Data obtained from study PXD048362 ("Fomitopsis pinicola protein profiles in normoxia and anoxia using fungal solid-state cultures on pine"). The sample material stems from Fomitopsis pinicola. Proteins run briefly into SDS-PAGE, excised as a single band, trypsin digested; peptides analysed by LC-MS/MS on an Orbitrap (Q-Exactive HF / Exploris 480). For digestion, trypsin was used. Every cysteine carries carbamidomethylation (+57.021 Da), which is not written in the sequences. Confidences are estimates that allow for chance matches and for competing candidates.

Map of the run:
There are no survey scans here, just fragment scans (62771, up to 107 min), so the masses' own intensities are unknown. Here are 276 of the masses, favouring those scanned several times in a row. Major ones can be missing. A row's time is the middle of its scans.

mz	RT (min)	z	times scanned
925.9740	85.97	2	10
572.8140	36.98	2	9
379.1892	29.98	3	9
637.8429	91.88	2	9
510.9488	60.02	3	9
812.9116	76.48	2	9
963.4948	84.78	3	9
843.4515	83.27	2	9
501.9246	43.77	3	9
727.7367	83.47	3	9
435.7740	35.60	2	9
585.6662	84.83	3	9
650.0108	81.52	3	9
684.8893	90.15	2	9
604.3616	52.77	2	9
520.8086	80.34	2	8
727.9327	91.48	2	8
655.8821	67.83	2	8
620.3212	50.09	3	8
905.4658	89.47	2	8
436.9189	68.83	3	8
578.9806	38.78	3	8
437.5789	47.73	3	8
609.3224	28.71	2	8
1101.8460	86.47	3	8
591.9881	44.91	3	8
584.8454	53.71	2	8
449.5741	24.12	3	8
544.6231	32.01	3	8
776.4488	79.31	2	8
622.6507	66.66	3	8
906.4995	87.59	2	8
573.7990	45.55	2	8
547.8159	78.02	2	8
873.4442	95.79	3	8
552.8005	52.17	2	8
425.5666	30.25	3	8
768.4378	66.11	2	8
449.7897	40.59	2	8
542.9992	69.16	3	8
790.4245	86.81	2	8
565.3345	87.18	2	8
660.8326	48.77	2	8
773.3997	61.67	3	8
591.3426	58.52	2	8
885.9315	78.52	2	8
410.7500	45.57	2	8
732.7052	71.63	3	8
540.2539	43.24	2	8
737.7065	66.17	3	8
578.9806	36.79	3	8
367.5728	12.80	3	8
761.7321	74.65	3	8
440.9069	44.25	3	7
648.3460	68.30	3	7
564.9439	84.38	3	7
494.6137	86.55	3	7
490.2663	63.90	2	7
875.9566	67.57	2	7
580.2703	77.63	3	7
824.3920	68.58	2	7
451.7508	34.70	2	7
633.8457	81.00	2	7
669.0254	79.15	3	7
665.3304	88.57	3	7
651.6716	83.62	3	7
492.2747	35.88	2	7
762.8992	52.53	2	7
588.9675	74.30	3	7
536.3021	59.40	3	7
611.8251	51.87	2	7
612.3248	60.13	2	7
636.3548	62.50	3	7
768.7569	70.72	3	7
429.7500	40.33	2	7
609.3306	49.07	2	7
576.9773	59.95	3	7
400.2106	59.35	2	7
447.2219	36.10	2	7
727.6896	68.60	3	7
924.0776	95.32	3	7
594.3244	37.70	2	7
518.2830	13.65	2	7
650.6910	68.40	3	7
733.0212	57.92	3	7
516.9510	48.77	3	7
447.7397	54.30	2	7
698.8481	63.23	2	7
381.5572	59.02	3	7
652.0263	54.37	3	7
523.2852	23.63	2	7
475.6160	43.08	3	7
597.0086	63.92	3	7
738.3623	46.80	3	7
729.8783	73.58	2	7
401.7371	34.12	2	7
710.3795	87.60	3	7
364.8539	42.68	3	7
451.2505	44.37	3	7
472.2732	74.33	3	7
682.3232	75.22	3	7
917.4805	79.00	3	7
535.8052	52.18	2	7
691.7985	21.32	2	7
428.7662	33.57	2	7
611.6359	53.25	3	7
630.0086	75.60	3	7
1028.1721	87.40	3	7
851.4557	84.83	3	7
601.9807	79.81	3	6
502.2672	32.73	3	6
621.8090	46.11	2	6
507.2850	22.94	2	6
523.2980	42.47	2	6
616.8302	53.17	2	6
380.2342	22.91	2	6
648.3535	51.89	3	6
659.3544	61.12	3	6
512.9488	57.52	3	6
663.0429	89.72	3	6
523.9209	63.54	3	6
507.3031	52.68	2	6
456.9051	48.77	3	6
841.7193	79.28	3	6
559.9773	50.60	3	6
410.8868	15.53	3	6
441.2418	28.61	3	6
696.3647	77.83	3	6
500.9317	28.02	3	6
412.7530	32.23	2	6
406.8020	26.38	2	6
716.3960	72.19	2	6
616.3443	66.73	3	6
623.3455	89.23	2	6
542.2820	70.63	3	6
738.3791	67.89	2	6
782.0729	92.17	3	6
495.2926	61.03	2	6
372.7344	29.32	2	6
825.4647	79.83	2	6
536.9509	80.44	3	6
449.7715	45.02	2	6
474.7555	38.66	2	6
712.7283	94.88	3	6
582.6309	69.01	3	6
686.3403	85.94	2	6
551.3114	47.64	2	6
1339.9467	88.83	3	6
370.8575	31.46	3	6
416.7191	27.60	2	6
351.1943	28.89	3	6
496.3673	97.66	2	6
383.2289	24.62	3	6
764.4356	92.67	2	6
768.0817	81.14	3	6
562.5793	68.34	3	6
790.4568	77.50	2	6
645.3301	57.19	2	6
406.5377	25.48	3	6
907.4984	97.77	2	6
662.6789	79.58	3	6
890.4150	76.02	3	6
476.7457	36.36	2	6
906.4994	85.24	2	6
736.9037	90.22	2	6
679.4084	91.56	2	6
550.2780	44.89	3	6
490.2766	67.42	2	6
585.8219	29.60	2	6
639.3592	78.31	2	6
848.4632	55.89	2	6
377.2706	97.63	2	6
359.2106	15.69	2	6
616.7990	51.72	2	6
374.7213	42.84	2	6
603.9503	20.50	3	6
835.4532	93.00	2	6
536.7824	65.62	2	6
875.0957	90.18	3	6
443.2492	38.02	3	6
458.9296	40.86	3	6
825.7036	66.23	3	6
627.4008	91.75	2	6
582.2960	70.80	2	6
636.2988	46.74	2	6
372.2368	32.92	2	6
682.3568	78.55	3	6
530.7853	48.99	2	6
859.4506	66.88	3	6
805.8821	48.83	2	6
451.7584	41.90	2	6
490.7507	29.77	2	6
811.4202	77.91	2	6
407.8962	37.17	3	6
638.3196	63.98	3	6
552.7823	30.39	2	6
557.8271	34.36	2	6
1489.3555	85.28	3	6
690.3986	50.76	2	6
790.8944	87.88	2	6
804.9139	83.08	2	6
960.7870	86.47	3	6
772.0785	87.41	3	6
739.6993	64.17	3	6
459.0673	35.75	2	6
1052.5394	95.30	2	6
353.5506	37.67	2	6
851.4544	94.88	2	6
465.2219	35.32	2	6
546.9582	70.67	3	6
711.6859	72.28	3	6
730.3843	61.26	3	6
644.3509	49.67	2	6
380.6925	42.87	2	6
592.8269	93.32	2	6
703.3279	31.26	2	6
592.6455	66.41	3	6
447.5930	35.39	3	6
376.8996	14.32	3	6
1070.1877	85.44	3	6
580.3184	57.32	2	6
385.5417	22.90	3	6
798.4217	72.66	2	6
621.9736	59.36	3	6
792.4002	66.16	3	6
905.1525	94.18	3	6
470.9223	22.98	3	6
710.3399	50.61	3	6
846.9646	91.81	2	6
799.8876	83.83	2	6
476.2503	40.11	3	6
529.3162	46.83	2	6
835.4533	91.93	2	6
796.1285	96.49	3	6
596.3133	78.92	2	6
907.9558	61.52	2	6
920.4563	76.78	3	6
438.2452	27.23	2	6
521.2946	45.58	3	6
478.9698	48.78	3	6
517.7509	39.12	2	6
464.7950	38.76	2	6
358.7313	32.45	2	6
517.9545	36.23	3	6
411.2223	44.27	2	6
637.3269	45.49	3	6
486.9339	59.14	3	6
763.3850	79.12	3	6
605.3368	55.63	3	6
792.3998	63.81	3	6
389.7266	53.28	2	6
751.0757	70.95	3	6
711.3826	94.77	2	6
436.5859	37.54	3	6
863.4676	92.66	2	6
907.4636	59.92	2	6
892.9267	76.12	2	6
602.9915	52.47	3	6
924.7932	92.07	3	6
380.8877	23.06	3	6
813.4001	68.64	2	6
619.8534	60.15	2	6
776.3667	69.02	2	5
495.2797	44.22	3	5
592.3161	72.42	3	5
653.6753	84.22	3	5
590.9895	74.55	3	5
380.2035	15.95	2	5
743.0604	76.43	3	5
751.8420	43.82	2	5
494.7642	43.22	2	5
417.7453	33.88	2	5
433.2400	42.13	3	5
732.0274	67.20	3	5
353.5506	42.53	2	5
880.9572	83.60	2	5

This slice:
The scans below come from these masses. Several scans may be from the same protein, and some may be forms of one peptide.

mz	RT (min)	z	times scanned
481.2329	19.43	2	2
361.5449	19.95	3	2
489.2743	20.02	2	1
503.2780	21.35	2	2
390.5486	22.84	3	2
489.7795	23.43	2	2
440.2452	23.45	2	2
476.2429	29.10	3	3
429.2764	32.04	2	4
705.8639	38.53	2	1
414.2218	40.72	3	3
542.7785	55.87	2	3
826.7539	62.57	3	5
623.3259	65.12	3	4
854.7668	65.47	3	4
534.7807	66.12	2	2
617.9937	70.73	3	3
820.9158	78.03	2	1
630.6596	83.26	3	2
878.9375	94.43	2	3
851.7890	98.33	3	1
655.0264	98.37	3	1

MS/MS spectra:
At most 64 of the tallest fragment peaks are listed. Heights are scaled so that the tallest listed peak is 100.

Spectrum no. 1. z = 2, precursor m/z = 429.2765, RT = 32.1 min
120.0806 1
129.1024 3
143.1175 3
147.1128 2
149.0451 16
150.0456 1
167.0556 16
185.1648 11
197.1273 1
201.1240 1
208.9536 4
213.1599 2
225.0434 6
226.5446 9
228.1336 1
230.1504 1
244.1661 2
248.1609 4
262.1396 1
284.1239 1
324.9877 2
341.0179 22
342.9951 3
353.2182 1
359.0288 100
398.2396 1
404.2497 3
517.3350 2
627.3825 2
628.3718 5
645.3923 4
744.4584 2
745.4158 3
Identified fragments:
| m/z | ion |
|---|---|
| 147.1128 | y1 +K |
| 248.1609 | y2 +T |
| 404.2497 | y4 +GV |
| 517.3350 | y5 +L |
| 645.3923 | y6 +Q |
| 744.4584 | y7 +V |
| 213.1599 | b2 +LV |
| 129.1024 | y1-H2O |
| 230.1504 | y2-H2O |
| 627.3825 | y6-H2O |
| 628.3718 | y6-NH3 |
| 185.1648 | a2 |
Shortlist:
#1 LVQLGVTK: 99%
Protein: Pyruvate decarboxylase (FOMPIDRAFT_1025354, S8DTF3, Fomitopsis schrenkii)

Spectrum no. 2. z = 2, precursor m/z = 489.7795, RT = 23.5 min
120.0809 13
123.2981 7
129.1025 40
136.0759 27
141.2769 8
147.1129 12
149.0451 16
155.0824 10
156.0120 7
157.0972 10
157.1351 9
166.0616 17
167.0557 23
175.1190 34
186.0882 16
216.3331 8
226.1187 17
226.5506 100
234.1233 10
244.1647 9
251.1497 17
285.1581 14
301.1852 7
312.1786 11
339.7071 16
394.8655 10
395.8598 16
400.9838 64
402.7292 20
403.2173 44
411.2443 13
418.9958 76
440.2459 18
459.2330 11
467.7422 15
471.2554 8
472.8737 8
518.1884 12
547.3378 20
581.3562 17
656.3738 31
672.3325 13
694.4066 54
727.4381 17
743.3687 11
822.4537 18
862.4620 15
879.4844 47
Identified fragments:
| m/z | ion |
|---|---|
| 147.1129 | y1 +K |
| 244.1647 | y2 +P |
| 547.3378 | y4 +FR |
| 694.4066 | y5 +F |
| 822.4537 | y6 +Q |
| 879.4844 | y7 +G |
| 440.2459 | y7^2 |
| 157.0972 | b2 +VG |
| 285.1581 | b3 +Q |
| 403.2173 | y6-NH3^2 |
| 862.4620 | y7-NH3 |
| 129.1025 | a2 |
| 120.0809 | imm. F |
Shortlist:
#1 VGQFFRPK: 99%
Protein: Pyruvate decarboxylase (FOMPIDRAFT_1025354, S8DTF3, Fomitopsis schrenkii)

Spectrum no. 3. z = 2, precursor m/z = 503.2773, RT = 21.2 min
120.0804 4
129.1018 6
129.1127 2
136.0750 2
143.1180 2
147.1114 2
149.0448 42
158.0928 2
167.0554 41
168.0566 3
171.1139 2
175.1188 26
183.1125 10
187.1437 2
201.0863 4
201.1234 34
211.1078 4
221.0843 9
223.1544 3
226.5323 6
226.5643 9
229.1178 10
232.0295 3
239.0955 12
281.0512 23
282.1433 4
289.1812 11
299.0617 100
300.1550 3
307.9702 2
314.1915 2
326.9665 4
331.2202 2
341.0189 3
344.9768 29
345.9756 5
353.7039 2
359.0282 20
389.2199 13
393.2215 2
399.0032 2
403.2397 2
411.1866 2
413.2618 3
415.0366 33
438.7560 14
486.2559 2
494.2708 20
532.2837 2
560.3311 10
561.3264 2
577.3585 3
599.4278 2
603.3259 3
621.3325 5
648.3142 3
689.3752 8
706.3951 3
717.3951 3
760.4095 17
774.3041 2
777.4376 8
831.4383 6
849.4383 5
Identified fragments:
| m/z | ion |
|---|---|
| 175.1188 | y1 +R |
| 331.2202 | y2 +R |
| 577.3585 | y4 +FV |
| 289.1812 | y4^2 |
| 706.3951 | y5 +E |
| 353.7039 | y5^2 |
| 777.4376 | y6 +A |
| 389.2199 | y6^2 |
| 438.7560 | y7^2 +V |
| 229.1178 | b2 +EV |
| 300.1550 | b3 +A |
| 831.4383 | b7 |
| 158.0928 | y1-NH3 |
| 314.1915 | y2-NH3 |
| 413.2618 | y3-NH3 |
| 560.3311 | y4-NH3 |
| 689.3752 | y5-NH3 |
| 760.4095 | y6-NH3 |
| 211.1078 | b2-H2O |
| 282.1433 | b3-H2O |
| 411.1866 | b4-H2O |
| 201.1234 | a2 |
| 494.2708 | precursor-H2O^2 |
| 532.2837 | int EFVR |
| 120.0804 | imm. F |
| 129.1127 | imm. R |
Shortlist:
#1 EVAEFVRR: 99%
Protein: Pyruvate decarboxylase (FOMPIDRAFT_1025354, S8DTF3, Fomitopsis schrenkii)

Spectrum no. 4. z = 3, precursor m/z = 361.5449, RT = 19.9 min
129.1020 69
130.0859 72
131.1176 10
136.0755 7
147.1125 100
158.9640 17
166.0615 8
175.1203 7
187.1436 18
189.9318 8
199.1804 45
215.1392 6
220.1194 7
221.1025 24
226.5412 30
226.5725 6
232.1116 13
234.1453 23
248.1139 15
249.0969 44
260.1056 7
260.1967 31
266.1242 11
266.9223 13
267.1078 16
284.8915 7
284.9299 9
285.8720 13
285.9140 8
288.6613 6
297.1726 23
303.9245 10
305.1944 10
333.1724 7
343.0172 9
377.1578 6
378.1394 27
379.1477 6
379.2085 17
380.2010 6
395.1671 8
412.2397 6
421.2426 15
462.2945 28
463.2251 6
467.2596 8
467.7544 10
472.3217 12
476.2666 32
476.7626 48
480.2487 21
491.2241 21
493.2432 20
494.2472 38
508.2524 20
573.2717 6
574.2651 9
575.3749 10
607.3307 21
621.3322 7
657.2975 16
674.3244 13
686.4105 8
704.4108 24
Identified fragments:
| m/z | ion |
|---|---|
| 147.1125 | y1 +K |
| 260.1967 | y2 +I |
| 462.2945 | y4 +TT |
| 575.3749 | y5 +L |
| 704.4108 | y6 +E |
| 421.2426 | y7^2 +H |
| 379.2085 | b3 +LQH |
| 508.2524 | b4 +E |
| 621.3322 | b5 +L |
| 129.1020 | y1-H2O |
| 130.0859 | y1-NH3 |
| 686.4105 | y6-H2O |
| 412.2397 | y7-H2O^2 |
| 476.2666 | y8-H2O^2 |
| 476.7626 | y8-NH3^2 |
| 491.2241 | b4-NH3 |
| 377.1578 | int QHE-H2O |
| 395.1671 | int QHE |
Shortlist:
#1 LQHELTTIK: 99%
Protein: Pyruvate decarboxylase (FOMPIDRAFT_1025354, S8DTF3, Fomitopsis schrenkii)

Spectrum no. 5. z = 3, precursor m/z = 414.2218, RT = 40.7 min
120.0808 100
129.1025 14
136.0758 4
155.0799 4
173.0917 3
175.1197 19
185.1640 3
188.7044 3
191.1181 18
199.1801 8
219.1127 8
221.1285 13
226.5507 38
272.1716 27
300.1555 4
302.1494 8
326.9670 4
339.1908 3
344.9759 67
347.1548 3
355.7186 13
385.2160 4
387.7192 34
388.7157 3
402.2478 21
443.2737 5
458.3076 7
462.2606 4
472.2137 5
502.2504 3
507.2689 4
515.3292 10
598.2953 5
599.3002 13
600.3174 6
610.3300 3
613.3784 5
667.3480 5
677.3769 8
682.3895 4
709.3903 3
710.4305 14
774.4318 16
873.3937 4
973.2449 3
Identified fragments:
| m/z | ion |
|---|---|
| 175.1197 | y1 +R |
| 507.2689 | y4 +GM[Oxidation]K |
| 677.3769 | y6 +GI |
| 339.1908 | y6^2 |
| 774.4318 | y7 +P |
| 387.7192 | y7^2 |
| 219.1127 | b2 +FA |
| 443.2737 | y4-CH4SO |
| 613.3784 | y6-CH4SO |
| 710.4305 | y7-CH4SO |
| 355.7186 | y7-CH4SO^2 |
| 302.1494 | b3-H2O |
| 191.1181 | a2 |
| 600.3174 | int PGIGM[Oxidation]K |
| 120.0808 | imm. F |
Shortlist:
#1 FATFPGIGM[Oxidation]KR: 99%
Protein: Pyruvate decarboxylase (FOMPIDRAFT_1025354, S8DTF3, Fomitopsis schrenkii)

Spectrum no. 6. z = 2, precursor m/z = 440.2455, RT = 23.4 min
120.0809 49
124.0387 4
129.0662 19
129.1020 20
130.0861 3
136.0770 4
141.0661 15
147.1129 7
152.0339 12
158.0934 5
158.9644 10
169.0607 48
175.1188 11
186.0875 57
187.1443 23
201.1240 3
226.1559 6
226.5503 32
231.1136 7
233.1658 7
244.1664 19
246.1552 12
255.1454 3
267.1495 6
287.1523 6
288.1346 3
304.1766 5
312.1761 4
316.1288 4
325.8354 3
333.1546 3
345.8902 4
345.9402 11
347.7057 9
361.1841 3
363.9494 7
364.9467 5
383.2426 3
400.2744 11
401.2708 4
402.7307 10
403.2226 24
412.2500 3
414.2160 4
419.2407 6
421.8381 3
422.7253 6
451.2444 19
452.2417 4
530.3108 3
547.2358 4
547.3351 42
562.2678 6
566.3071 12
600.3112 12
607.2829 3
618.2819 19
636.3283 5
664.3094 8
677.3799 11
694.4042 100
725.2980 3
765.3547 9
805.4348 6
Against scan 2, the neutral mass is about 99.07 Da lighter. The peaks in common include that scan's y1, y2, y4 and y5. Shifted by that mass: that scan's b3 to 186.0875 (b2 here).
Identified fragments:
| m/z | ion |
|---|---|
| 147.1129 | y1 +K |
| 244.1664 | y2 +P |
| 547.3351 | y4 +FR |
| 694.4042 | y5 +F |
| 347.7057 | y5^2 |
| 186.0875 | b2 +GQ |
| 333.1546 | b3 +F |
| 636.3283 | b5 +FR |
| 129.1020 | y1-H2O |
| 130.0861 | y1-NH3 |
| 226.1559 | y2-H2O |
| 383.2426 | y3-NH3 |
| 530.3108 | y4-NH3 |
| 677.3799 | y5-NH3 |
| 805.4348 | y6-NH3 |
| 403.2226 | y6-NH3^2 |
| 169.0607 | b2-NH3 |
| 316.1288 | b3-NH3 |
| 158.0934 | a2 |
| 304.1766 | int FR |
| 451.2444 | int FFR |
| 120.0809 | imm. F |
Shortlist:
#1 GQFFRPK: 98%
Protein: Pyruvate decarboxylase (FOMPIDRAFT_1025354, S8DTF3, Fomitopsis schrenkii)

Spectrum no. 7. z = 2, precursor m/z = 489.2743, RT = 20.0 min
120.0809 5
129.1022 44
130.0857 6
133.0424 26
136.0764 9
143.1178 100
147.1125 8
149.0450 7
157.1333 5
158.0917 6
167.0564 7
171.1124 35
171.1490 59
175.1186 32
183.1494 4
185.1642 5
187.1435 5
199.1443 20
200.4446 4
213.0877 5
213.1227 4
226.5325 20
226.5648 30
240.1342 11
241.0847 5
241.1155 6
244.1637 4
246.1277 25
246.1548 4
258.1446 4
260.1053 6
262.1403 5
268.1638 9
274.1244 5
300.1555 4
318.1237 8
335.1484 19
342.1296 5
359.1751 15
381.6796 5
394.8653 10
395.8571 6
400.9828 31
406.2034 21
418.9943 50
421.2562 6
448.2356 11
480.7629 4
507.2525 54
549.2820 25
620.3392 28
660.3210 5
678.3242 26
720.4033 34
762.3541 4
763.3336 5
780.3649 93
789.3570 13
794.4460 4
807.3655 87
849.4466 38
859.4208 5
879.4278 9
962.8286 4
Identified fragments:
| m/z | ion |
|---|---|
| 175.1186 | y1 +R |
| 421.2562 | y3 +FV |
| 720.4033 | y6 +VAE |
| 849.4466 | y7 +E |
| 258.1446 | b2 +KE |
| 158.0917 | y1-NH3 |
| 240.1342 | b2-H2O |
| 241.1155 | b2-NH3 |
| 480.7629 | precursor-NH3^2 |
| 120.0809 | imm. F |
Shortlist:
#1 KEVAEFVR: 90%
Protein: Pyruvate decarboxylase (FOMPIDRAFT_1025354, S8DTF3, Fomitopsis schrenkii)
Likely interfering peptide: AVEETLCR/2 at m/z 489.24, with b2 171.1124, b3 300.1555, y2 335.1484, y3 448.2356, y4 549.2820, y5 678.3242, y6 807.3655

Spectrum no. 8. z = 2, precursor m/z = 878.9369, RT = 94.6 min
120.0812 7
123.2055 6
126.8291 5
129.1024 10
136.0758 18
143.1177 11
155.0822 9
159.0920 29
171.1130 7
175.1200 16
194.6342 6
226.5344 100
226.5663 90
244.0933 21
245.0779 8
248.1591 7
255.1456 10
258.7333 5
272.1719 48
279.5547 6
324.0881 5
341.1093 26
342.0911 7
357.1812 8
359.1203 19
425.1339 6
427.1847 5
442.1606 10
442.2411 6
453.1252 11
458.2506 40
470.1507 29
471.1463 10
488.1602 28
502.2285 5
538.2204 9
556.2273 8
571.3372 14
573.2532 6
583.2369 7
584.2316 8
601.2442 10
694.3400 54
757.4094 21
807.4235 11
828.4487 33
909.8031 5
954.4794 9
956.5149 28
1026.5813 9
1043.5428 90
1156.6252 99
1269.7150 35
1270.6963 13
Identified fragments:
| m/z | ion |
|---|---|
| 175.1200 | y1 +R |
| 272.1719 | y2 +P |
| 458.2506 | y3 +W |
| 571.3372 | y4 +L |
| 757.4094 | y5 +W |
| 828.4487 | y6 +A |
| 956.5149 | y7 +Q |
| 1043.5428 | y8 +S |
| 1156.6252 | y9 +I |
| 1269.7150 | y10 +I |
| 245.0779 | b2 +ED |
| 359.1203 | b3 +N |
| 488.1602 | b4 +E |
| 601.2442 | b5 +I |
| 255.1456 | y2-NH3 |
| 341.1093 | b3-H2O |
| 342.0911 | b3-NH3 |
| 470.1507 | b4-H2O |
| 583.2369 | b5-H2O |
| 573.2532 | a5 |
| 244.0933 | int NE |
| 159.0920 | imm. W |
Shortlist:
#1 EDNEIISQAWLWPR: 99%
Protein: Pyruvate decarboxylase (FOMPIDRAFT_1025354, S8DTF3, Fomitopsis schrenkii)

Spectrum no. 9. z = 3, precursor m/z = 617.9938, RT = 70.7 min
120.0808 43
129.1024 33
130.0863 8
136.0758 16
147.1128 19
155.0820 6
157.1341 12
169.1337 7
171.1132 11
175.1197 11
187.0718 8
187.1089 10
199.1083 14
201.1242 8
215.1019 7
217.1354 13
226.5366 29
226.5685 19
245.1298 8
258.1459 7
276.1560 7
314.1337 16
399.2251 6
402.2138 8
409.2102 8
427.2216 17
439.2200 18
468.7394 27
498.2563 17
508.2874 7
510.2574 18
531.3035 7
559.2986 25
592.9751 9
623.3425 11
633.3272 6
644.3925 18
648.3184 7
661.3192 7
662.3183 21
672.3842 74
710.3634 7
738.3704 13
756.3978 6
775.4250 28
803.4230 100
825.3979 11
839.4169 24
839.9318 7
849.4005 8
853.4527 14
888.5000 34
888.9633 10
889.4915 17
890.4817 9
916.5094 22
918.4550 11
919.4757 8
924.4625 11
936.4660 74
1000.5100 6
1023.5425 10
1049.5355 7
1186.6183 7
Identified fragments:
| m/z | ion |
|---|---|
| 147.1128 | y1 +K |
| 276.1560 | y2 +E |
| 439.2200 | y3 +Y |
| 510.2574 | y4 +A |
| 623.3425 | y5 +L |
| 738.3704 | y6 +D |
| 839.4169 | y7 +T |
| 936.4660 | y8 +P |
| 468.7394 | y8^2 |
| 559.2986 | b5 |
| 672.3842 | b6 +L |
| 803.4230 | b7 +M |
| 402.2138 | b7^2 |
| 916.5094 | b8 +L |
| 129.1024 | y1-H2O |
| 130.0863 | y1-NH3 |
| 258.1459 | y2-H2O |
| 918.4550 | y8-H2O |
| 531.3035 | a5 |
| 644.3925 | a6 |
| 775.4250 | a7 |
| 171.1132 | int PT-CO |
| 199.1083 | int PT |
| 314.1337 | int PTD |
| 427.2216 | int LPTD |
| 498.2563 | int PTDLA |
| 661.3192 | int PTDLAY |
| 136.0758 | imm. Y |
Shortlist:
#1 ARPAYLMLPTDLAYEK: 99%
Protein: Pyruvate decarboxylase (FOMPIDRAFT_1025354, S8DTF3, Fomitopsis schrenkii)

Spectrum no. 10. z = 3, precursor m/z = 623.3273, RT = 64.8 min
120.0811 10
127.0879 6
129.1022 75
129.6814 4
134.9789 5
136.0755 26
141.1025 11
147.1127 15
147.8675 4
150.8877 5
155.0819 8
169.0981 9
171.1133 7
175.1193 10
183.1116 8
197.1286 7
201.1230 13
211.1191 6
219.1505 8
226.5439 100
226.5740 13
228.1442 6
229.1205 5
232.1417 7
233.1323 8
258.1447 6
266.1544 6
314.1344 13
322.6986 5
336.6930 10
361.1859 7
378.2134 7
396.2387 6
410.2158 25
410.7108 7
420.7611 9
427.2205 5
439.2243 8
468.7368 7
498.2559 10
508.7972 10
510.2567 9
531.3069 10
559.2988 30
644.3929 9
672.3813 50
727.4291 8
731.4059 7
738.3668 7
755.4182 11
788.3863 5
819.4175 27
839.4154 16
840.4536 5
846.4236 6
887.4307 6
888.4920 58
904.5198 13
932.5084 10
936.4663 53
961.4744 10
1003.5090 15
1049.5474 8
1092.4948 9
Relative to scan 9, this peptide measures about 16.00 Da heavier. Shared peaks include scan 9's b6, y1, y3, y4, y6, y7, y8 and y8^2. Shifted by that mass, divided by the ion's charge: scan 9's b7 to 819.4175, b7^2 to 410.2158, b8 to 932.5084.
Identified fragments:
| m/z | ion |
|---|---|
| 147.1127 | y1 +K |
| 439.2243 | y3 +YE |
| 510.2567 | y4 +A |
| 738.3668 | y6 +DL |
| 839.4154 | y7 +T |
| 936.4663 | y8 +P |
| 468.7368 | y8^2 |
| 1049.5474 | y9 +L |
| 228.1442 | b2 +AR |
| 396.2387 | b4 +PA |
| 559.2988 | b5 +Y |
| 672.3813 | b6 +L |
| 336.6930 | b6^2 |
| 819.4175 | b7 +M[Oxidation] |
| 410.2158 | b7^2 |
| 932.5084 | b8 +L |
| 129.1022 | y1-H2O |
| 258.1447 | y2-H2O |
| 211.1191 | b2-NH3 |
| 755.4182 | b7-CH4SO |
| 788.3863 | b14-NH3^2 |
| 531.3069 | a5 |
| 314.1344 | int PTD |
| 427.2205 | int LPTD |
| 498.2559 | int PTDLA |
| 136.0755 | imm. Y |
Shortlist:
#1 ARPAYLM[Oxidation]LPTDLAYEK: 99%
Protein: Pyruvate decarboxylase (FOMPIDRAFT_1025354, S8DTF3, Fomitopsis schrenkii)

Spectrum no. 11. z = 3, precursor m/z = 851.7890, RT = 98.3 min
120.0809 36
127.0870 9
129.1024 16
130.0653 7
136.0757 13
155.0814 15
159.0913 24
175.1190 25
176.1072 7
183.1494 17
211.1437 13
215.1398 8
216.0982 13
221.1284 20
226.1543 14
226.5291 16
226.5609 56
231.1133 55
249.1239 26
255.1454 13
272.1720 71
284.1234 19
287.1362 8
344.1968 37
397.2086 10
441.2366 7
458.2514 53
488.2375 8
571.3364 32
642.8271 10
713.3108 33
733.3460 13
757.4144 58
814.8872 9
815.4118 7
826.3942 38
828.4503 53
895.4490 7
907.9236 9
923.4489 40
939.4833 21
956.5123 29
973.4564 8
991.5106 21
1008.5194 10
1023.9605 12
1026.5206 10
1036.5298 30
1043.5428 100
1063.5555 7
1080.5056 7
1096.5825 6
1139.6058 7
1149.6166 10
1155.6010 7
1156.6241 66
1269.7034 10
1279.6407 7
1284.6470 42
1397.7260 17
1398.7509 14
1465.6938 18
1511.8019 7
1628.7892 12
Relative to scan 8, this peptide measures about 796.49 Da heavier. The peaks in common include scan 8's y3, y4, y5, y6, y7, y8, y9 and y10. Moved by the same mass: scan 8's b3 to 1155.6010 (b10 here), b4 to 1284.6470 (b11 here), b5 to 1397.7260 (b12 here).
Identified fragments:
| m/z | ion |
|---|---|
| 175.1190 | y1 +R |
| 272.1720 | y2 +P |
| 458.2514 | y3 +W |
| 571.3364 | y4 +L |
| 757.4144 | y5 +W |
| 828.4503 | y6 +A |
| 956.5123 | y7 +Q |
| 1043.5428 | y8 +S |
| 1156.6241 | y9 +I |
| 1269.7034 | y10 +I |
| 1398.7509 | y11 +E |
| 991.5106 | y16^2 |
| 1096.5825 | y18^2 +PL |
| 249.1239 | b2 +FT |
| 1155.6010 | b10 |
| 1284.6470 | b11 +E |
| 642.8271 | b11^2 |
| 1397.7260 | b12 +I |
| 255.1454 | y2-NH3 |
| 939.4833 | y7-NH3 |
| 1026.5206 | y8-NH3 |
| 1139.6058 | y9-NH3 |
| 231.1133 | b2-H2O |
| 344.1968 | b3-H2O |
| 221.1284 | a2 |
| 183.1494 | int LP-CO |
| 211.1437 | int LP |
| 215.1398 | int TL |
| 216.0982 | int SQ |
| 226.1543 | int PK |
| 287.1362 | int SQA |
| 713.3108 | int PKEDNE |
| 120.0809 | imm. F |
| 159.0913 | imm. W |
Shortlist:
#1 FTLPLPKEDNEIISQAWLWPR: 99%
Protein: Pyruvate decarboxylase (FOMPIDRAFT_1025354, S8DTF3, Fomitopsis schrenkii)

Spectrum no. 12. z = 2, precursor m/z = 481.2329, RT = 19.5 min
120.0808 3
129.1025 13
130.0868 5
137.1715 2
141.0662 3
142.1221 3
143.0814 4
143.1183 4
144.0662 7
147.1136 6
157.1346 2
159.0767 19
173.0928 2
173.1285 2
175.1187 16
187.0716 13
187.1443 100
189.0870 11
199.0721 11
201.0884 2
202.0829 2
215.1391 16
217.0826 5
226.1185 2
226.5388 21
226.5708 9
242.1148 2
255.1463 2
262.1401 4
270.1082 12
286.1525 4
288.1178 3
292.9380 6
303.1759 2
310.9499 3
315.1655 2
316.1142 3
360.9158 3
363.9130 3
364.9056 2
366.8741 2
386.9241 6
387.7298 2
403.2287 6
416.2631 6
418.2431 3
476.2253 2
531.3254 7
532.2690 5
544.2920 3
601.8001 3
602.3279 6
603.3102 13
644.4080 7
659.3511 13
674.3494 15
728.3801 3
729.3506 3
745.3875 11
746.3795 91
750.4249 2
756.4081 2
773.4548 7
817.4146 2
Identified fragments:
| m/z | ion |
|---|---|
| 175.1187 | y1 +R |
| 403.2287 | y3 +ID |
| 532.2690 | y4 +E |
| 603.3102 | y5 +A |
| 674.3494 | y6 +A |
| 745.3875 | y7 +A |
| 217.0826 | b2 +DT |
| 288.1178 | b3 +A |
| 199.0721 | b2-H2O |
| 270.1082 | b3-H2O |
| 189.0870 | a2 |
Shortlist:
#1 DTAAAEIDR: 99%
Protein: Pyruvate decarboxylase (FOMPIDRAFT_1025354, S8DTF3, Fomitopsis schrenkii)

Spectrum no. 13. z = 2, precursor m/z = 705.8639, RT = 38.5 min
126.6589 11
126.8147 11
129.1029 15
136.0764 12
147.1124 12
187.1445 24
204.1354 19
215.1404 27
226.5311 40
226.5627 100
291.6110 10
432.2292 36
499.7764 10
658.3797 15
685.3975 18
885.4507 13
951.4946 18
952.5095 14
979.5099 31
Identified fragments:
| m/z | ion |
|---|---|
| 147.1124 | y1 +K |
| 204.1354 | y2 +G |
| 432.2292 | y4 +PM |
| 658.3797 | b6 |
| 979.5099 | b9 +YSA |
| 129.1029 | y1-H2O |
| 136.0764 | imm. Y |
Shortlist:
#1 RTGFPVYSAPMGK: 90%
Protein: Pyruvate decarboxylase (FOMPIDRAFT_1025354, S8DTF3, Fomitopsis schrenkii)

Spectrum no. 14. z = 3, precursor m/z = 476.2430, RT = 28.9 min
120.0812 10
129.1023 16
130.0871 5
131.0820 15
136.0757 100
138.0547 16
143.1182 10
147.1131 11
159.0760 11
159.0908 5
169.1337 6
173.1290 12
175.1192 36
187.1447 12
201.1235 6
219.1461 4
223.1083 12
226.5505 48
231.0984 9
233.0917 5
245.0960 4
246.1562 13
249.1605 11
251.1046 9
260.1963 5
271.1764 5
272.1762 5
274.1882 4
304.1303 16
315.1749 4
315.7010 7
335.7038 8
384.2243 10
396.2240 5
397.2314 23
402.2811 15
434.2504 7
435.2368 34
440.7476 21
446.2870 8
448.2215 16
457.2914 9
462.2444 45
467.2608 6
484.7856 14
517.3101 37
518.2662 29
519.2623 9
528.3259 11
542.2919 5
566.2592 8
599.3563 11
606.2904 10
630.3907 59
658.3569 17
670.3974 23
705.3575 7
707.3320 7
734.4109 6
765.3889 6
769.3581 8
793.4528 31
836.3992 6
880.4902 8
Identified fragments:
| m/z | ion |
|---|---|
| 147.1131 | y1 +K |
| 448.2215 | y4 +PM[Oxidation]G |
| 519.2623 | y5 +A |
| 606.2904 | y6 +S |
| 769.3581 | y7 +Y |
| 315.1749 | b3 +RTG |
| 462.2444 | b4 +F |
| 658.3569 | b6 +PV |
| 129.1023 | y1-H2O |
| 130.0871 | y1-NH3 |
| 384.2243 | y4-CH4SO |
| 542.2919 | y6-CH4SO |
| 705.3575 | y7-CH4SO |
| 434.2504 | a4 |
| 120.0812 | imm. F |
| 136.0757 | imm. Y |
Shortlist:
#1 RTGFPVYSAPM[Oxidation]GK: 99%
Protein: Pyruvate decarboxylase (FOMPIDRAFT_1025354, S8DTF3, Fomitopsis schrenkii)

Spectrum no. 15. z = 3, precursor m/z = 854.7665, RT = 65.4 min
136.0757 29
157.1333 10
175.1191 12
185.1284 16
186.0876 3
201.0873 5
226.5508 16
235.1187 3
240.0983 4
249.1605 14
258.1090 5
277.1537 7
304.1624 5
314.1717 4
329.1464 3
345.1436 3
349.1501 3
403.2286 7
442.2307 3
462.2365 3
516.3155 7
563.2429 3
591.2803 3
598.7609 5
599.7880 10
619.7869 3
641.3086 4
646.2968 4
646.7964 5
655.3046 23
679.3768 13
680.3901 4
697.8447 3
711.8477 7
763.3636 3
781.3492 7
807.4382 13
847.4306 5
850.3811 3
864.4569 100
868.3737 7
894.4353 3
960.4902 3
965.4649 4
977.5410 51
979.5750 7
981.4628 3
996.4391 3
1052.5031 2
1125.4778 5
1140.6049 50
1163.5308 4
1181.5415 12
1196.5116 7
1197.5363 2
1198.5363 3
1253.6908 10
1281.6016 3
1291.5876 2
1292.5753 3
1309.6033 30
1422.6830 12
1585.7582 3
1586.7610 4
Identified fragments:
| m/z | ion |
|---|---|
| 175.1191 | y1 +R |
| 304.1624 | y2 +E |
| 403.2286 | y3 +V |
| 516.3155 | y4 +L |
| 679.3768 | y5 +Y |
| 807.4382 | y6 +Q |
| 864.4569 | y7 +G |
| 977.5410 | y8 +I |
| 1140.6049 | y9 +Y |
| 1253.6908 | y10 +I |
| 185.1284 | b2 +IA |
| 314.1717 | b3 +E |
| 442.2307 | b4 +Q |
| 965.4649 | b9 |
| 1052.5031 | b10 +S |
| 1181.5415 | b11 +E |
| 591.2803 | b11^2 |
| 1309.6033 | b12 +Q |
| 655.3046 | b12^2 |
| 1422.6830 | b13 +I |
| 711.8477 | b13^2 |
| 1585.7582 | b14 +Y |
| 847.4306 | y7-NH3 |
| 1163.5308 | b11-H2O |
| 1291.5876 | b12-H2O |
| 1292.5753 | b12-NH3 |
| 646.2968 | b12-H2O^2 |
| 646.7964 | b12-NH3^2 |
| 157.1333 | a2 |
| 1281.6016 | a12 |
| 186.0876 | int GQ |
| 201.0873 | int AE |
| 235.1187 | int PH |
| 240.0983 | int EQ-H2O |
| 249.1605 | int IY-CO |
| 258.1090 | int EQ |
| 277.1537 | int IY |
| 329.1464 | int AEQ |
| 345.1436 | int EQS |
| 349.1501 | int GQY |
| 462.2365 | int YIGQ |
| 136.0757 | imm. Y |
| 1586.7610 | b14 isotope |
Shortlist:
#1 IAEQSPHTTSEQIYIGQYLVER: 99%
Protein: Pyruvate decarboxylase (FOMPIDRAFT_1025354, S8DTF3, Fomitopsis schrenkii)

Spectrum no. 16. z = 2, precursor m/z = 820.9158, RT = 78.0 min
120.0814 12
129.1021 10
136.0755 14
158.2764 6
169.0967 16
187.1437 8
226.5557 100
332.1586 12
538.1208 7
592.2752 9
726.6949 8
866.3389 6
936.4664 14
Against scan 10, this peptide measures about 227.14 Da lighter. Recurring here: that scan's y8. Shifted by that mass: scan 10's b4 to 169.0967 (b2 here), b5 to 332.1586 (b3 here), b7 to 592.2752 (b5 here).
Identified fragments:
| m/z | ion |
|---|---|
| 936.4664 | y8 |
| 169.0967 | b2 +PA |
| 332.1586 | b3 +Y |
| 592.2752 | b5 +LM[Oxidation] |
| 129.1021 | y1-H2O |
| 136.0755 | imm. Y |
Shortlist:
#1 PAYLM[Oxidation]LPTDLAYEK: 90%
Protein: Pyruvate decarboxylase (FOMPIDRAFT_1025354, S8DTF3, Fomitopsis schrenkii)

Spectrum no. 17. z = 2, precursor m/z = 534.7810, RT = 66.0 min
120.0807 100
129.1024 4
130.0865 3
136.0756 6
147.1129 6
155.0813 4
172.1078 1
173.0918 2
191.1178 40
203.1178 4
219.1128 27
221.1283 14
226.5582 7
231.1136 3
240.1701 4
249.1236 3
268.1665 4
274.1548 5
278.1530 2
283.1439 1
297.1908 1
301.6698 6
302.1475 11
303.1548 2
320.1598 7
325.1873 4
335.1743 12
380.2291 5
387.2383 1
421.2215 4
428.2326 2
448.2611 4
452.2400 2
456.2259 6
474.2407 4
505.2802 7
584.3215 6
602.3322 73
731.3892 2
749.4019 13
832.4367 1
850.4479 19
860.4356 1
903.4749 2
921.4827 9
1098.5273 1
Relative to scan 5, the neutral mass is about 172.10 Da lighter. Shared peaks include that scan's b2. Shifted by that mass, divided by the ion's charge: scan 5's y4 to 335.1743 (y3 here), y6 to 505.2802 (y5 here), y7 to 602.3322 (y6 here), y7^2 to 301.6698 (y6^2 here).
Identified fragments:
| m/z | ion |
|---|---|
| 147.1129 | y1 +K |
| 278.1530 | y2 +M |
| 335.1743 | y3 +G |
| 448.2611 | y4 +I |
| 505.2802 | y5 +G |
| 602.3322 | y6 +P |
| 301.6698 | y6^2 |
| 749.4019 | y7 +F |
| 850.4479 | y8 +T |
| 921.4827 | y9 +A |
| 219.1128 | b2 +FA |
| 320.1598 | b3 +T |
| 129.1024 | y1-H2O |
| 130.0865 | y1-NH3 |
| 832.4367 | y8-H2O |
| 903.4749 | y9-H2O |
| 452.2400 | y9-H2O^2 |
| 302.1475 | b3-H2O |
| 191.1178 | a2 |
| 155.0813 | int PG |
| 173.0918 | int AT |
| 221.1283 | int TF-CO |
| 231.1136 | int TF-H2O |
| 249.1236 | int TF |
| 268.1665 | int PGI |
| 325.1873 | int PGIG |
| 456.2259 | int PGIGM |
| 120.0807 | imm. F |
Shortlist:
#1 FATFPGIGMK: 99%
Protein: Pyruvate decarboxylase (FOMPIDRAFT_1025354, S8DTF3, Fomitopsis schrenkii)

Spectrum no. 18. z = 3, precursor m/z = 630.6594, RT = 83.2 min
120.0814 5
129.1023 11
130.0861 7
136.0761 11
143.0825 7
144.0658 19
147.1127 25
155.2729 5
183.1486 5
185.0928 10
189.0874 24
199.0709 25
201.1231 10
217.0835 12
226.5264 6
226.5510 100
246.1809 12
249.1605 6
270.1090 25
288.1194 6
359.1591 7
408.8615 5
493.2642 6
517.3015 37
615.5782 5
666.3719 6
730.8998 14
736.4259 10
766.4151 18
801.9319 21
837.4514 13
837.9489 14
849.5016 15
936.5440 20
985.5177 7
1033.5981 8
Identified fragments:
| m/z | ion |
|---|---|
| 147.1127 | y1 +K |
| 246.1809 | y2 +V |
| 666.3719 | y11^2 |
| 730.8998 | y12^2 +E |
| 766.4151 | y13^2 +A |
| 801.9319 | y14^2 +A |
| 837.4514 | y15^2 +A |
| 217.0835 | b2 +DT |
| 288.1194 | b3 +A |
| 359.1591 | b4 +A |
| 129.1023 | y1-H2O |
| 130.0861 | y1-NH3 |
| 199.0709 | b2-H2O |
| 270.1090 | b3-H2O |
| 189.0874 | a2 |
| 837.9489 | y15^2 isotope |
Shortlist:
#1 DTAAAEIDRVLTECVVK: 90%
Protein: Pyruvate decarboxylase (FOMPIDRAFT_1025354, S8DTF3, Fomitopsis schrenkii)

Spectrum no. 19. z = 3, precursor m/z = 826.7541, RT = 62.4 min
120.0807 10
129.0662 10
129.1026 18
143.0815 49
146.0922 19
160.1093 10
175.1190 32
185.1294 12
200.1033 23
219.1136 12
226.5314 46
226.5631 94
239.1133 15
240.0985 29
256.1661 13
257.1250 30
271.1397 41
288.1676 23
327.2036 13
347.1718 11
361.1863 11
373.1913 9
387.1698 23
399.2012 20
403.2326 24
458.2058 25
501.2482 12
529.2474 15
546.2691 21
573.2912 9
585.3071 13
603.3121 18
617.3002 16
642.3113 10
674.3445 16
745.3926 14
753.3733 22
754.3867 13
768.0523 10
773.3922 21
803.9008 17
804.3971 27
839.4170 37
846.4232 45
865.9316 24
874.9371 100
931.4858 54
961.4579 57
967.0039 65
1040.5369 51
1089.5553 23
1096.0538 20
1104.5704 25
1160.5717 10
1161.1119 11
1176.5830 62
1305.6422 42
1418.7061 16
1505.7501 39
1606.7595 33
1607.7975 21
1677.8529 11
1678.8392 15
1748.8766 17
Compared with scan 12, this peptide measures about 1516.79 Da heavier. Recurring here: that scan's y1, y3, y5, y6 and y7.
Identified fragments:
| m/z | ion |
|---|---|
| 175.1190 | y1 +R |
| 403.2326 | y3 +ID |
| 603.3121 | y5 +AE |
| 674.3445 | y6 +A |
| 745.3926 | y7 +A |
| 373.1913 | y7^2 |
| 846.4232 | y8 +T |
| 961.4579 | y9 +D |
| 1089.5553 | y10 +K |
| 1176.5830 | y11 +S |
| 1305.6422 | y12 +E |
| 1418.7061 | y13 +L |
| 1505.7501 | y14 +S |
| 753.3733 | y14^2 |
| 803.9008 | y15^2 +T |
| 1677.8529 | y16 +A |
| 839.4170 | y16^2 |
| 1748.8766 | y17 +A |
| 874.9371 | y17^2 |
| 931.4858 | y18^2 +I |
| 967.0039 | y19^2 +A |
| 1040.5369 | y20^2 +F |
| 1104.5704 | y21^2 +Q |
| 143.0815 | b2 +AA |
| 271.1397 | b3 +Q |
| 399.2012 | b4 +Q |
| 546.2691 | b5 +F |
| 617.3002 | b6 +A |
| 585.3071 | y5-H2O |
| 865.9316 | y17-H2O^2 |
| 1096.0538 | y21-NH3^2 |
| 529.2474 | b5-NH3 |
| 185.1294 | int AI |
| 200.1033 | int AQ |
| 219.1136 | int FA |
| 256.1661 | int AIA |
| 257.1250 | int QQ |
| 327.2036 | int AIAA |
| 347.1718 | int QFA |
| 120.0807 | imm. F |
| 804.3971 | y15^2 isotope |
Shortlist:
#1 AAQQFAIAATSLESKDTAAAEIDR: 99%
Protein: Pyruvate decarboxylase (FOMPIDRAFT_1025354, S8DTF3, Fomitopsis schrenkii)

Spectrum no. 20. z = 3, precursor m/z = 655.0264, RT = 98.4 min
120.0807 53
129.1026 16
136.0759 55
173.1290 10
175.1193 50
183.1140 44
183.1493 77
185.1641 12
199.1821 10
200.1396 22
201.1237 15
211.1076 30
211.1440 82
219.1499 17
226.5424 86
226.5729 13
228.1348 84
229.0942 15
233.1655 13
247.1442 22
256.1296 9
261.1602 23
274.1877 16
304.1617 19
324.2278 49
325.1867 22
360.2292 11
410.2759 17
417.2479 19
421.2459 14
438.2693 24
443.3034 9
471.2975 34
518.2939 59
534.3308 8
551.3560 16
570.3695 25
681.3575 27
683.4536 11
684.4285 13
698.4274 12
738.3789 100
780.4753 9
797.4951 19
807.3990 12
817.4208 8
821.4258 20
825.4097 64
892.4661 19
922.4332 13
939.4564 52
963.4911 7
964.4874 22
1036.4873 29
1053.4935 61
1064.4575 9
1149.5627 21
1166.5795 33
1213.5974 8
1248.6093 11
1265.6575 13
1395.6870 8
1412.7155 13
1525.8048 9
Identified fragments:
| m/z | ion |
|---|---|
| 175.1193 | y1 +R |
| 304.1617 | y2 +E |
| 417.2479 | y3 +I |
| 518.2939 | y4 +T |
| 681.3575 | y5 +Y |
| 738.3789 | y6 +G |
| 825.4097 | y7 +S |
| 939.4564 | y8 +N |
| 1053.4935 | y9 +N |
| 1166.5795 | y10 +L |
| 1265.6575 | y11 +V |
| 1412.7155 | y12 +F |
| 1525.8048 | y13 +I |
| 228.1348 | b2 +LN |
| 325.1867 | b3 +P |
| 438.2693 | b4 +I |
| 551.3560 | b5 +I |
| 698.4274 | b6 +F |
| 797.4951 | b7 +V |
| 807.3990 | y7-H2O |
| 922.4332 | y8-NH3 |
| 1149.5627 | y10-NH3 |
| 1248.6093 | y11-NH3 |
| 1395.6870 | y12-NH3 |
| 211.1076 | b2-NH3 |
| 421.2459 | b4-NH3 |
| 534.3308 | b5-NH3 |
| 780.4753 | b7-NH3 |
| 200.1396 | a2 |
| 410.2759 | a4 |
| 183.1493 | int PI-CO |
| 211.1440 | int PI |
| 219.1499 | int FV-CO |
| 229.0942 | int NN |
| 233.1655 | int IF-CO |
| 247.1442 | int FV |
| 261.1602 | int IF |
| 324.2278 | int PII |
| 360.2292 | int IFV |
| 471.2975 | int PIIF |
| 570.3695 | int PIIFV |
| 683.4536 | int PIIFVL |
| 120.0807 | imm. F |
| 136.0759 | imm. Y |
Shortlist:
#1 LNPIIFVLNNSGYTIER: 99%
Protein: Pyruvate decarboxylase (FOMPIDRAFT_1025354, S8DTF3, Fomitopsis schrenkii)

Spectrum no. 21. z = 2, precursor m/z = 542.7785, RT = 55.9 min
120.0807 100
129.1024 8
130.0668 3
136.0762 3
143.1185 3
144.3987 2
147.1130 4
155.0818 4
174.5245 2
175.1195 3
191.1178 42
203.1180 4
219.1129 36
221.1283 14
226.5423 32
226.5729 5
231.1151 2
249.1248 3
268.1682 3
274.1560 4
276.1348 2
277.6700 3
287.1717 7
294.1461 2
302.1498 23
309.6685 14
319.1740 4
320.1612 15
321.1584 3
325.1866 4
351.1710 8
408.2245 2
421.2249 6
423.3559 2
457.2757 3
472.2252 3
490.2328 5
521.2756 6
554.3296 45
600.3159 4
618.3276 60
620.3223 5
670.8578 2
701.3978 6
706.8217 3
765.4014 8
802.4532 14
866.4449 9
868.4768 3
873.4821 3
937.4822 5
Against scan 17, the neutral mass is about 16.00 Da heavier. The peaks in common include scan 17's b2, b3 and y1. Moved by the same mass, divided by the ion's charge: scan 17's y2 to 294.1461, y3 to 351.1710, y5 to 521.2756, y6 to 618.3276, y6^2 to 309.6685.
Identified fragments:
| m/z | ion |
|---|---|
| 147.1130 | y1 +K |
| 294.1461 | y2 +M[Oxidation] |
| 351.1710 | y3 +G |
| 521.2756 | y5 +GI |
| 618.3276 | y6 +P |
| 309.6685 | y6^2 |
| 765.4014 | y7 +F |
| 866.4449 | y8 +T |
| 937.4822 | y9 +A |
| 219.1129 | b2 +FA |
| 320.1612 | b3 +T |
| 129.1024 | y1-H2O |
| 287.1717 | y3-CH4SO |
| 457.2757 | y5-CH4SO |
| 554.3296 | y6-CH4SO |
| 277.6700 | y6-CH4SO^2 |
| 701.3978 | y7-CH4SO |
| 873.4821 | y9-CH4SO |
| 302.1498 | b3-H2O |
| 191.1178 | a2 |
| 155.0818 | int PG |
| 221.1283 | int TF-CO |
| 231.1151 | int TF-H2O |
| 249.1248 | int TF |
| 268.1682 | int PGI |
| 325.1866 | int PGIG |
| 472.2252 | int PGIGM[Oxidation] |
| 120.0807 | imm. F |
Shortlist:
#1 FATFPGIGM[Oxidation]K: 99%
Protein: Pyruvate decarboxylase (FOMPIDRAFT_1025354, S8DTF3, Fomitopsis schrenkii)

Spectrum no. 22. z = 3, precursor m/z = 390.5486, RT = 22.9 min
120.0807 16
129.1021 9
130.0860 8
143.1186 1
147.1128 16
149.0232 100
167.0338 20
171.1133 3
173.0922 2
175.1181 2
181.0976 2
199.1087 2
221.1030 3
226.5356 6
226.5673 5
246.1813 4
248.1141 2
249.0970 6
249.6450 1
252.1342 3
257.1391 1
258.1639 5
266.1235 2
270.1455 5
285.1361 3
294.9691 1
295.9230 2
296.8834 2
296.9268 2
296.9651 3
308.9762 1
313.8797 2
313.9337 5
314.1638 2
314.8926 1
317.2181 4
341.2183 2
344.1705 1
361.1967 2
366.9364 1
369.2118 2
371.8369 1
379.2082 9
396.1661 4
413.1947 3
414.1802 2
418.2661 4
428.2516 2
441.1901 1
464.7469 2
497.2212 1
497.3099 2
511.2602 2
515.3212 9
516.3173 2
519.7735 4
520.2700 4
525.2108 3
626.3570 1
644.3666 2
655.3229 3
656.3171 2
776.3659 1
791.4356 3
Identified fragments:
| m/z | ion |
|---|---|
| 147.1128 | y1 +K |
| 246.1813 | y2 +V |
| 317.2181 | y3 +A |
| 418.2661 | y4 +T |
| 515.3212 | y5 +P |
| 258.1639 | y5^2 |
| 644.3666 | y6 +E |
| 791.4356 | y7 +F |
| 464.7469 | y8^2 +H |
| 379.2082 | b3 +LQH |
| 655.3229 | b5 +FE |
| 129.1021 | y1-H2O |
| 130.0860 | y1-NH3 |
| 497.3099 | y5-H2O |
| 249.6450 | y5-NH3^2 |
| 626.3570 | y6-H2O |
| 519.7735 | y9-H2O^2 |
| 520.2700 | y9-NH3^2 |
| 361.1967 | b3-H2O |
| 252.1342 | int PTA-H2O |
| 270.1455 | int PTA |
| 369.2118 | int PTAV |
| 396.1661 | int HFE-H2O |
| 413.1947 | int QHF |
| 414.1802 | int HFE |
| 120.0807 | imm. F |
Shortlist:
#1 LQHFEPTAVK: 99%
Protein: Pyruvate decarboxylase (FOMPIDRAFT_1025354, S8DTF3, Fomitopsis schrenkii)

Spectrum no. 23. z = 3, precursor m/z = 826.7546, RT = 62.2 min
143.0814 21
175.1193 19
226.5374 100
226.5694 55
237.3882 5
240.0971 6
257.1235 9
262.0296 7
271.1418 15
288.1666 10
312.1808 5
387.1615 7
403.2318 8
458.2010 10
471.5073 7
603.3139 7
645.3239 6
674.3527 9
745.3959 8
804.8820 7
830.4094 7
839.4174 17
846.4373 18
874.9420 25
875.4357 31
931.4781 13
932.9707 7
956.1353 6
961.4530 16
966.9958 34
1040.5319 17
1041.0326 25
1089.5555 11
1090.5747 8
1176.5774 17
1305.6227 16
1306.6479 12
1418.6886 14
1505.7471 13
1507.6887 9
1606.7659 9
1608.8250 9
Same precursor as scan 19 and at about the same time. Shared peaks include that scan's y12, y13, y14, y16^2, y17^2, y18^2, y19^2 and y20^2.
Identified fragments:
| m/z | ion |
|---|---|
| 175.1193 | y1 +R |
| 403.2318 | y3 +ID |
| 603.3139 | y5 +AE |
| 674.3527 | y6 +A |
| 745.3959 | y7 +A |
| 846.4373 | y8 +T |
| 961.4530 | y9 +D |
| 1089.5555 | y10 +K |
| 1176.5774 | y11 +S |
| 1305.6227 | y12 +E |
| 1418.6886 | y13 +L |
| 1505.7471 | y14 +S |
| 1606.7659 | y15 +T |
| 839.4174 | y16^2 +A |
| 874.9420 | y17^2 +A |
| 931.4781 | y18^2 +I |
| 966.9958 | y19^2 +A |
| 1040.5319 | y20^2 +F |
| 143.0814 | b2 +AA |
| 271.1418 | b3 +Q |
| 830.4094 | y16-H2O^2 |
| 257.1235 | int QQ |
| 875.4357 | y17^2 isotope |
| 1041.0326 | y20^2 isotope |
Shortlist:
#1 AAQQFAIAATSLESKDTAAAEIDR: 99%
Protein: Pyruvate decarboxylase (FOMPIDRAFT_1025354, S8DTF3, Fomitopsis schrenkii)

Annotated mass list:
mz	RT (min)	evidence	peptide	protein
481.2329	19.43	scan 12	DTAAAEIDR	Pyruvate decarboxylase (S8DTF3)
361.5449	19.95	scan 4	LQHELTTIK	Pyruvate decarboxylase (S8DTF3)
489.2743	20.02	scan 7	KEVAEFVR	Pyruvate decarboxylase (S8DTF3)
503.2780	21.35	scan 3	EVAEFVRR	Pyruvate decarboxylase (S8DTF3)
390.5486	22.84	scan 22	LQHFEPTAVK	Pyruvate decarboxylase (S8DTF3)
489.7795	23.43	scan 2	VGQFFRPK	Pyruvate decarboxylase (S8DTF3)
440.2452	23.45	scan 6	GQFFRPK	Pyruvate decarboxylase (S8DTF3)
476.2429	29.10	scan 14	RTGFPVYSAPM[Oxidation]GK	Pyruvate decarboxylase (S8DTF3)
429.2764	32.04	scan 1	LVQLGVTK	Pyruvate decarboxylase (S8DTF3)
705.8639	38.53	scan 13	RTGFPVYSAPMGK	Pyruvate decarboxylase (S8DTF3)
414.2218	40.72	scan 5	FATFPGIGM[Oxidation]KR	Pyruvate decarboxylase (S8DTF3)
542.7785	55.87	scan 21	FATFPGIGM[Oxidation]K	Pyruvate decarboxylase (S8DTF3)
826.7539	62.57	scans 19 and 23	AAQQFAIAATSLESKDTAAAEIDR	Pyruvate decarboxylase (S8DTF3)
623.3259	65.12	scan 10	ARPAYLM[Oxidation]LPTDLAYEK	Pyruvate decarboxylase (S8DTF3)
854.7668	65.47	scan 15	IAEQSPHTTSEQIYIGQYLVER	Pyruvate decarboxylase (S8DTF3)
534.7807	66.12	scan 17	FATFPGIGMK	Pyruvate decarboxylase (S8DTF3)
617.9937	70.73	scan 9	ARPAYLMLPTDLAYEK	Pyruvate decarboxylase (S8DTF3)
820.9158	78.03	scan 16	PAYLM[Oxidation]LPTDLAYEK	Pyruvate decarboxylase (S8DTF3)
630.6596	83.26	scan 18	DTAAAEIDRVLTECVVK	Pyruvate decarboxylase (S8DTF3)
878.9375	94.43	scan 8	EDNEIISQAWLWPR	Pyruvate decarboxylase (S8DTF3)
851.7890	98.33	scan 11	FTLPLPKEDNEIISQAWLWPR	Pyruvate decarboxylase (S8DTF3)
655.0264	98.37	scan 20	LNPIIFVLNNSGYTIER	Pyruvate decarboxylase (S8DTF3)

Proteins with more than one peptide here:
- Scans 1, 2, 3, 4, 5, 6, 7, 8, 9, 10, 11, 12, 13, 14, 15, 16, 17, 18, 19, 20, 21, 22 and 23: 19 peptides of Pyruvate decarboxylase (FOMPIDRAFT_1025354, S8DTF3, Fomitopsis schrenkii). These scans cover residues 16-54, 147-194, 249-269, 338-348, 357-366, 372-400 and 480-496 of its 589 residues.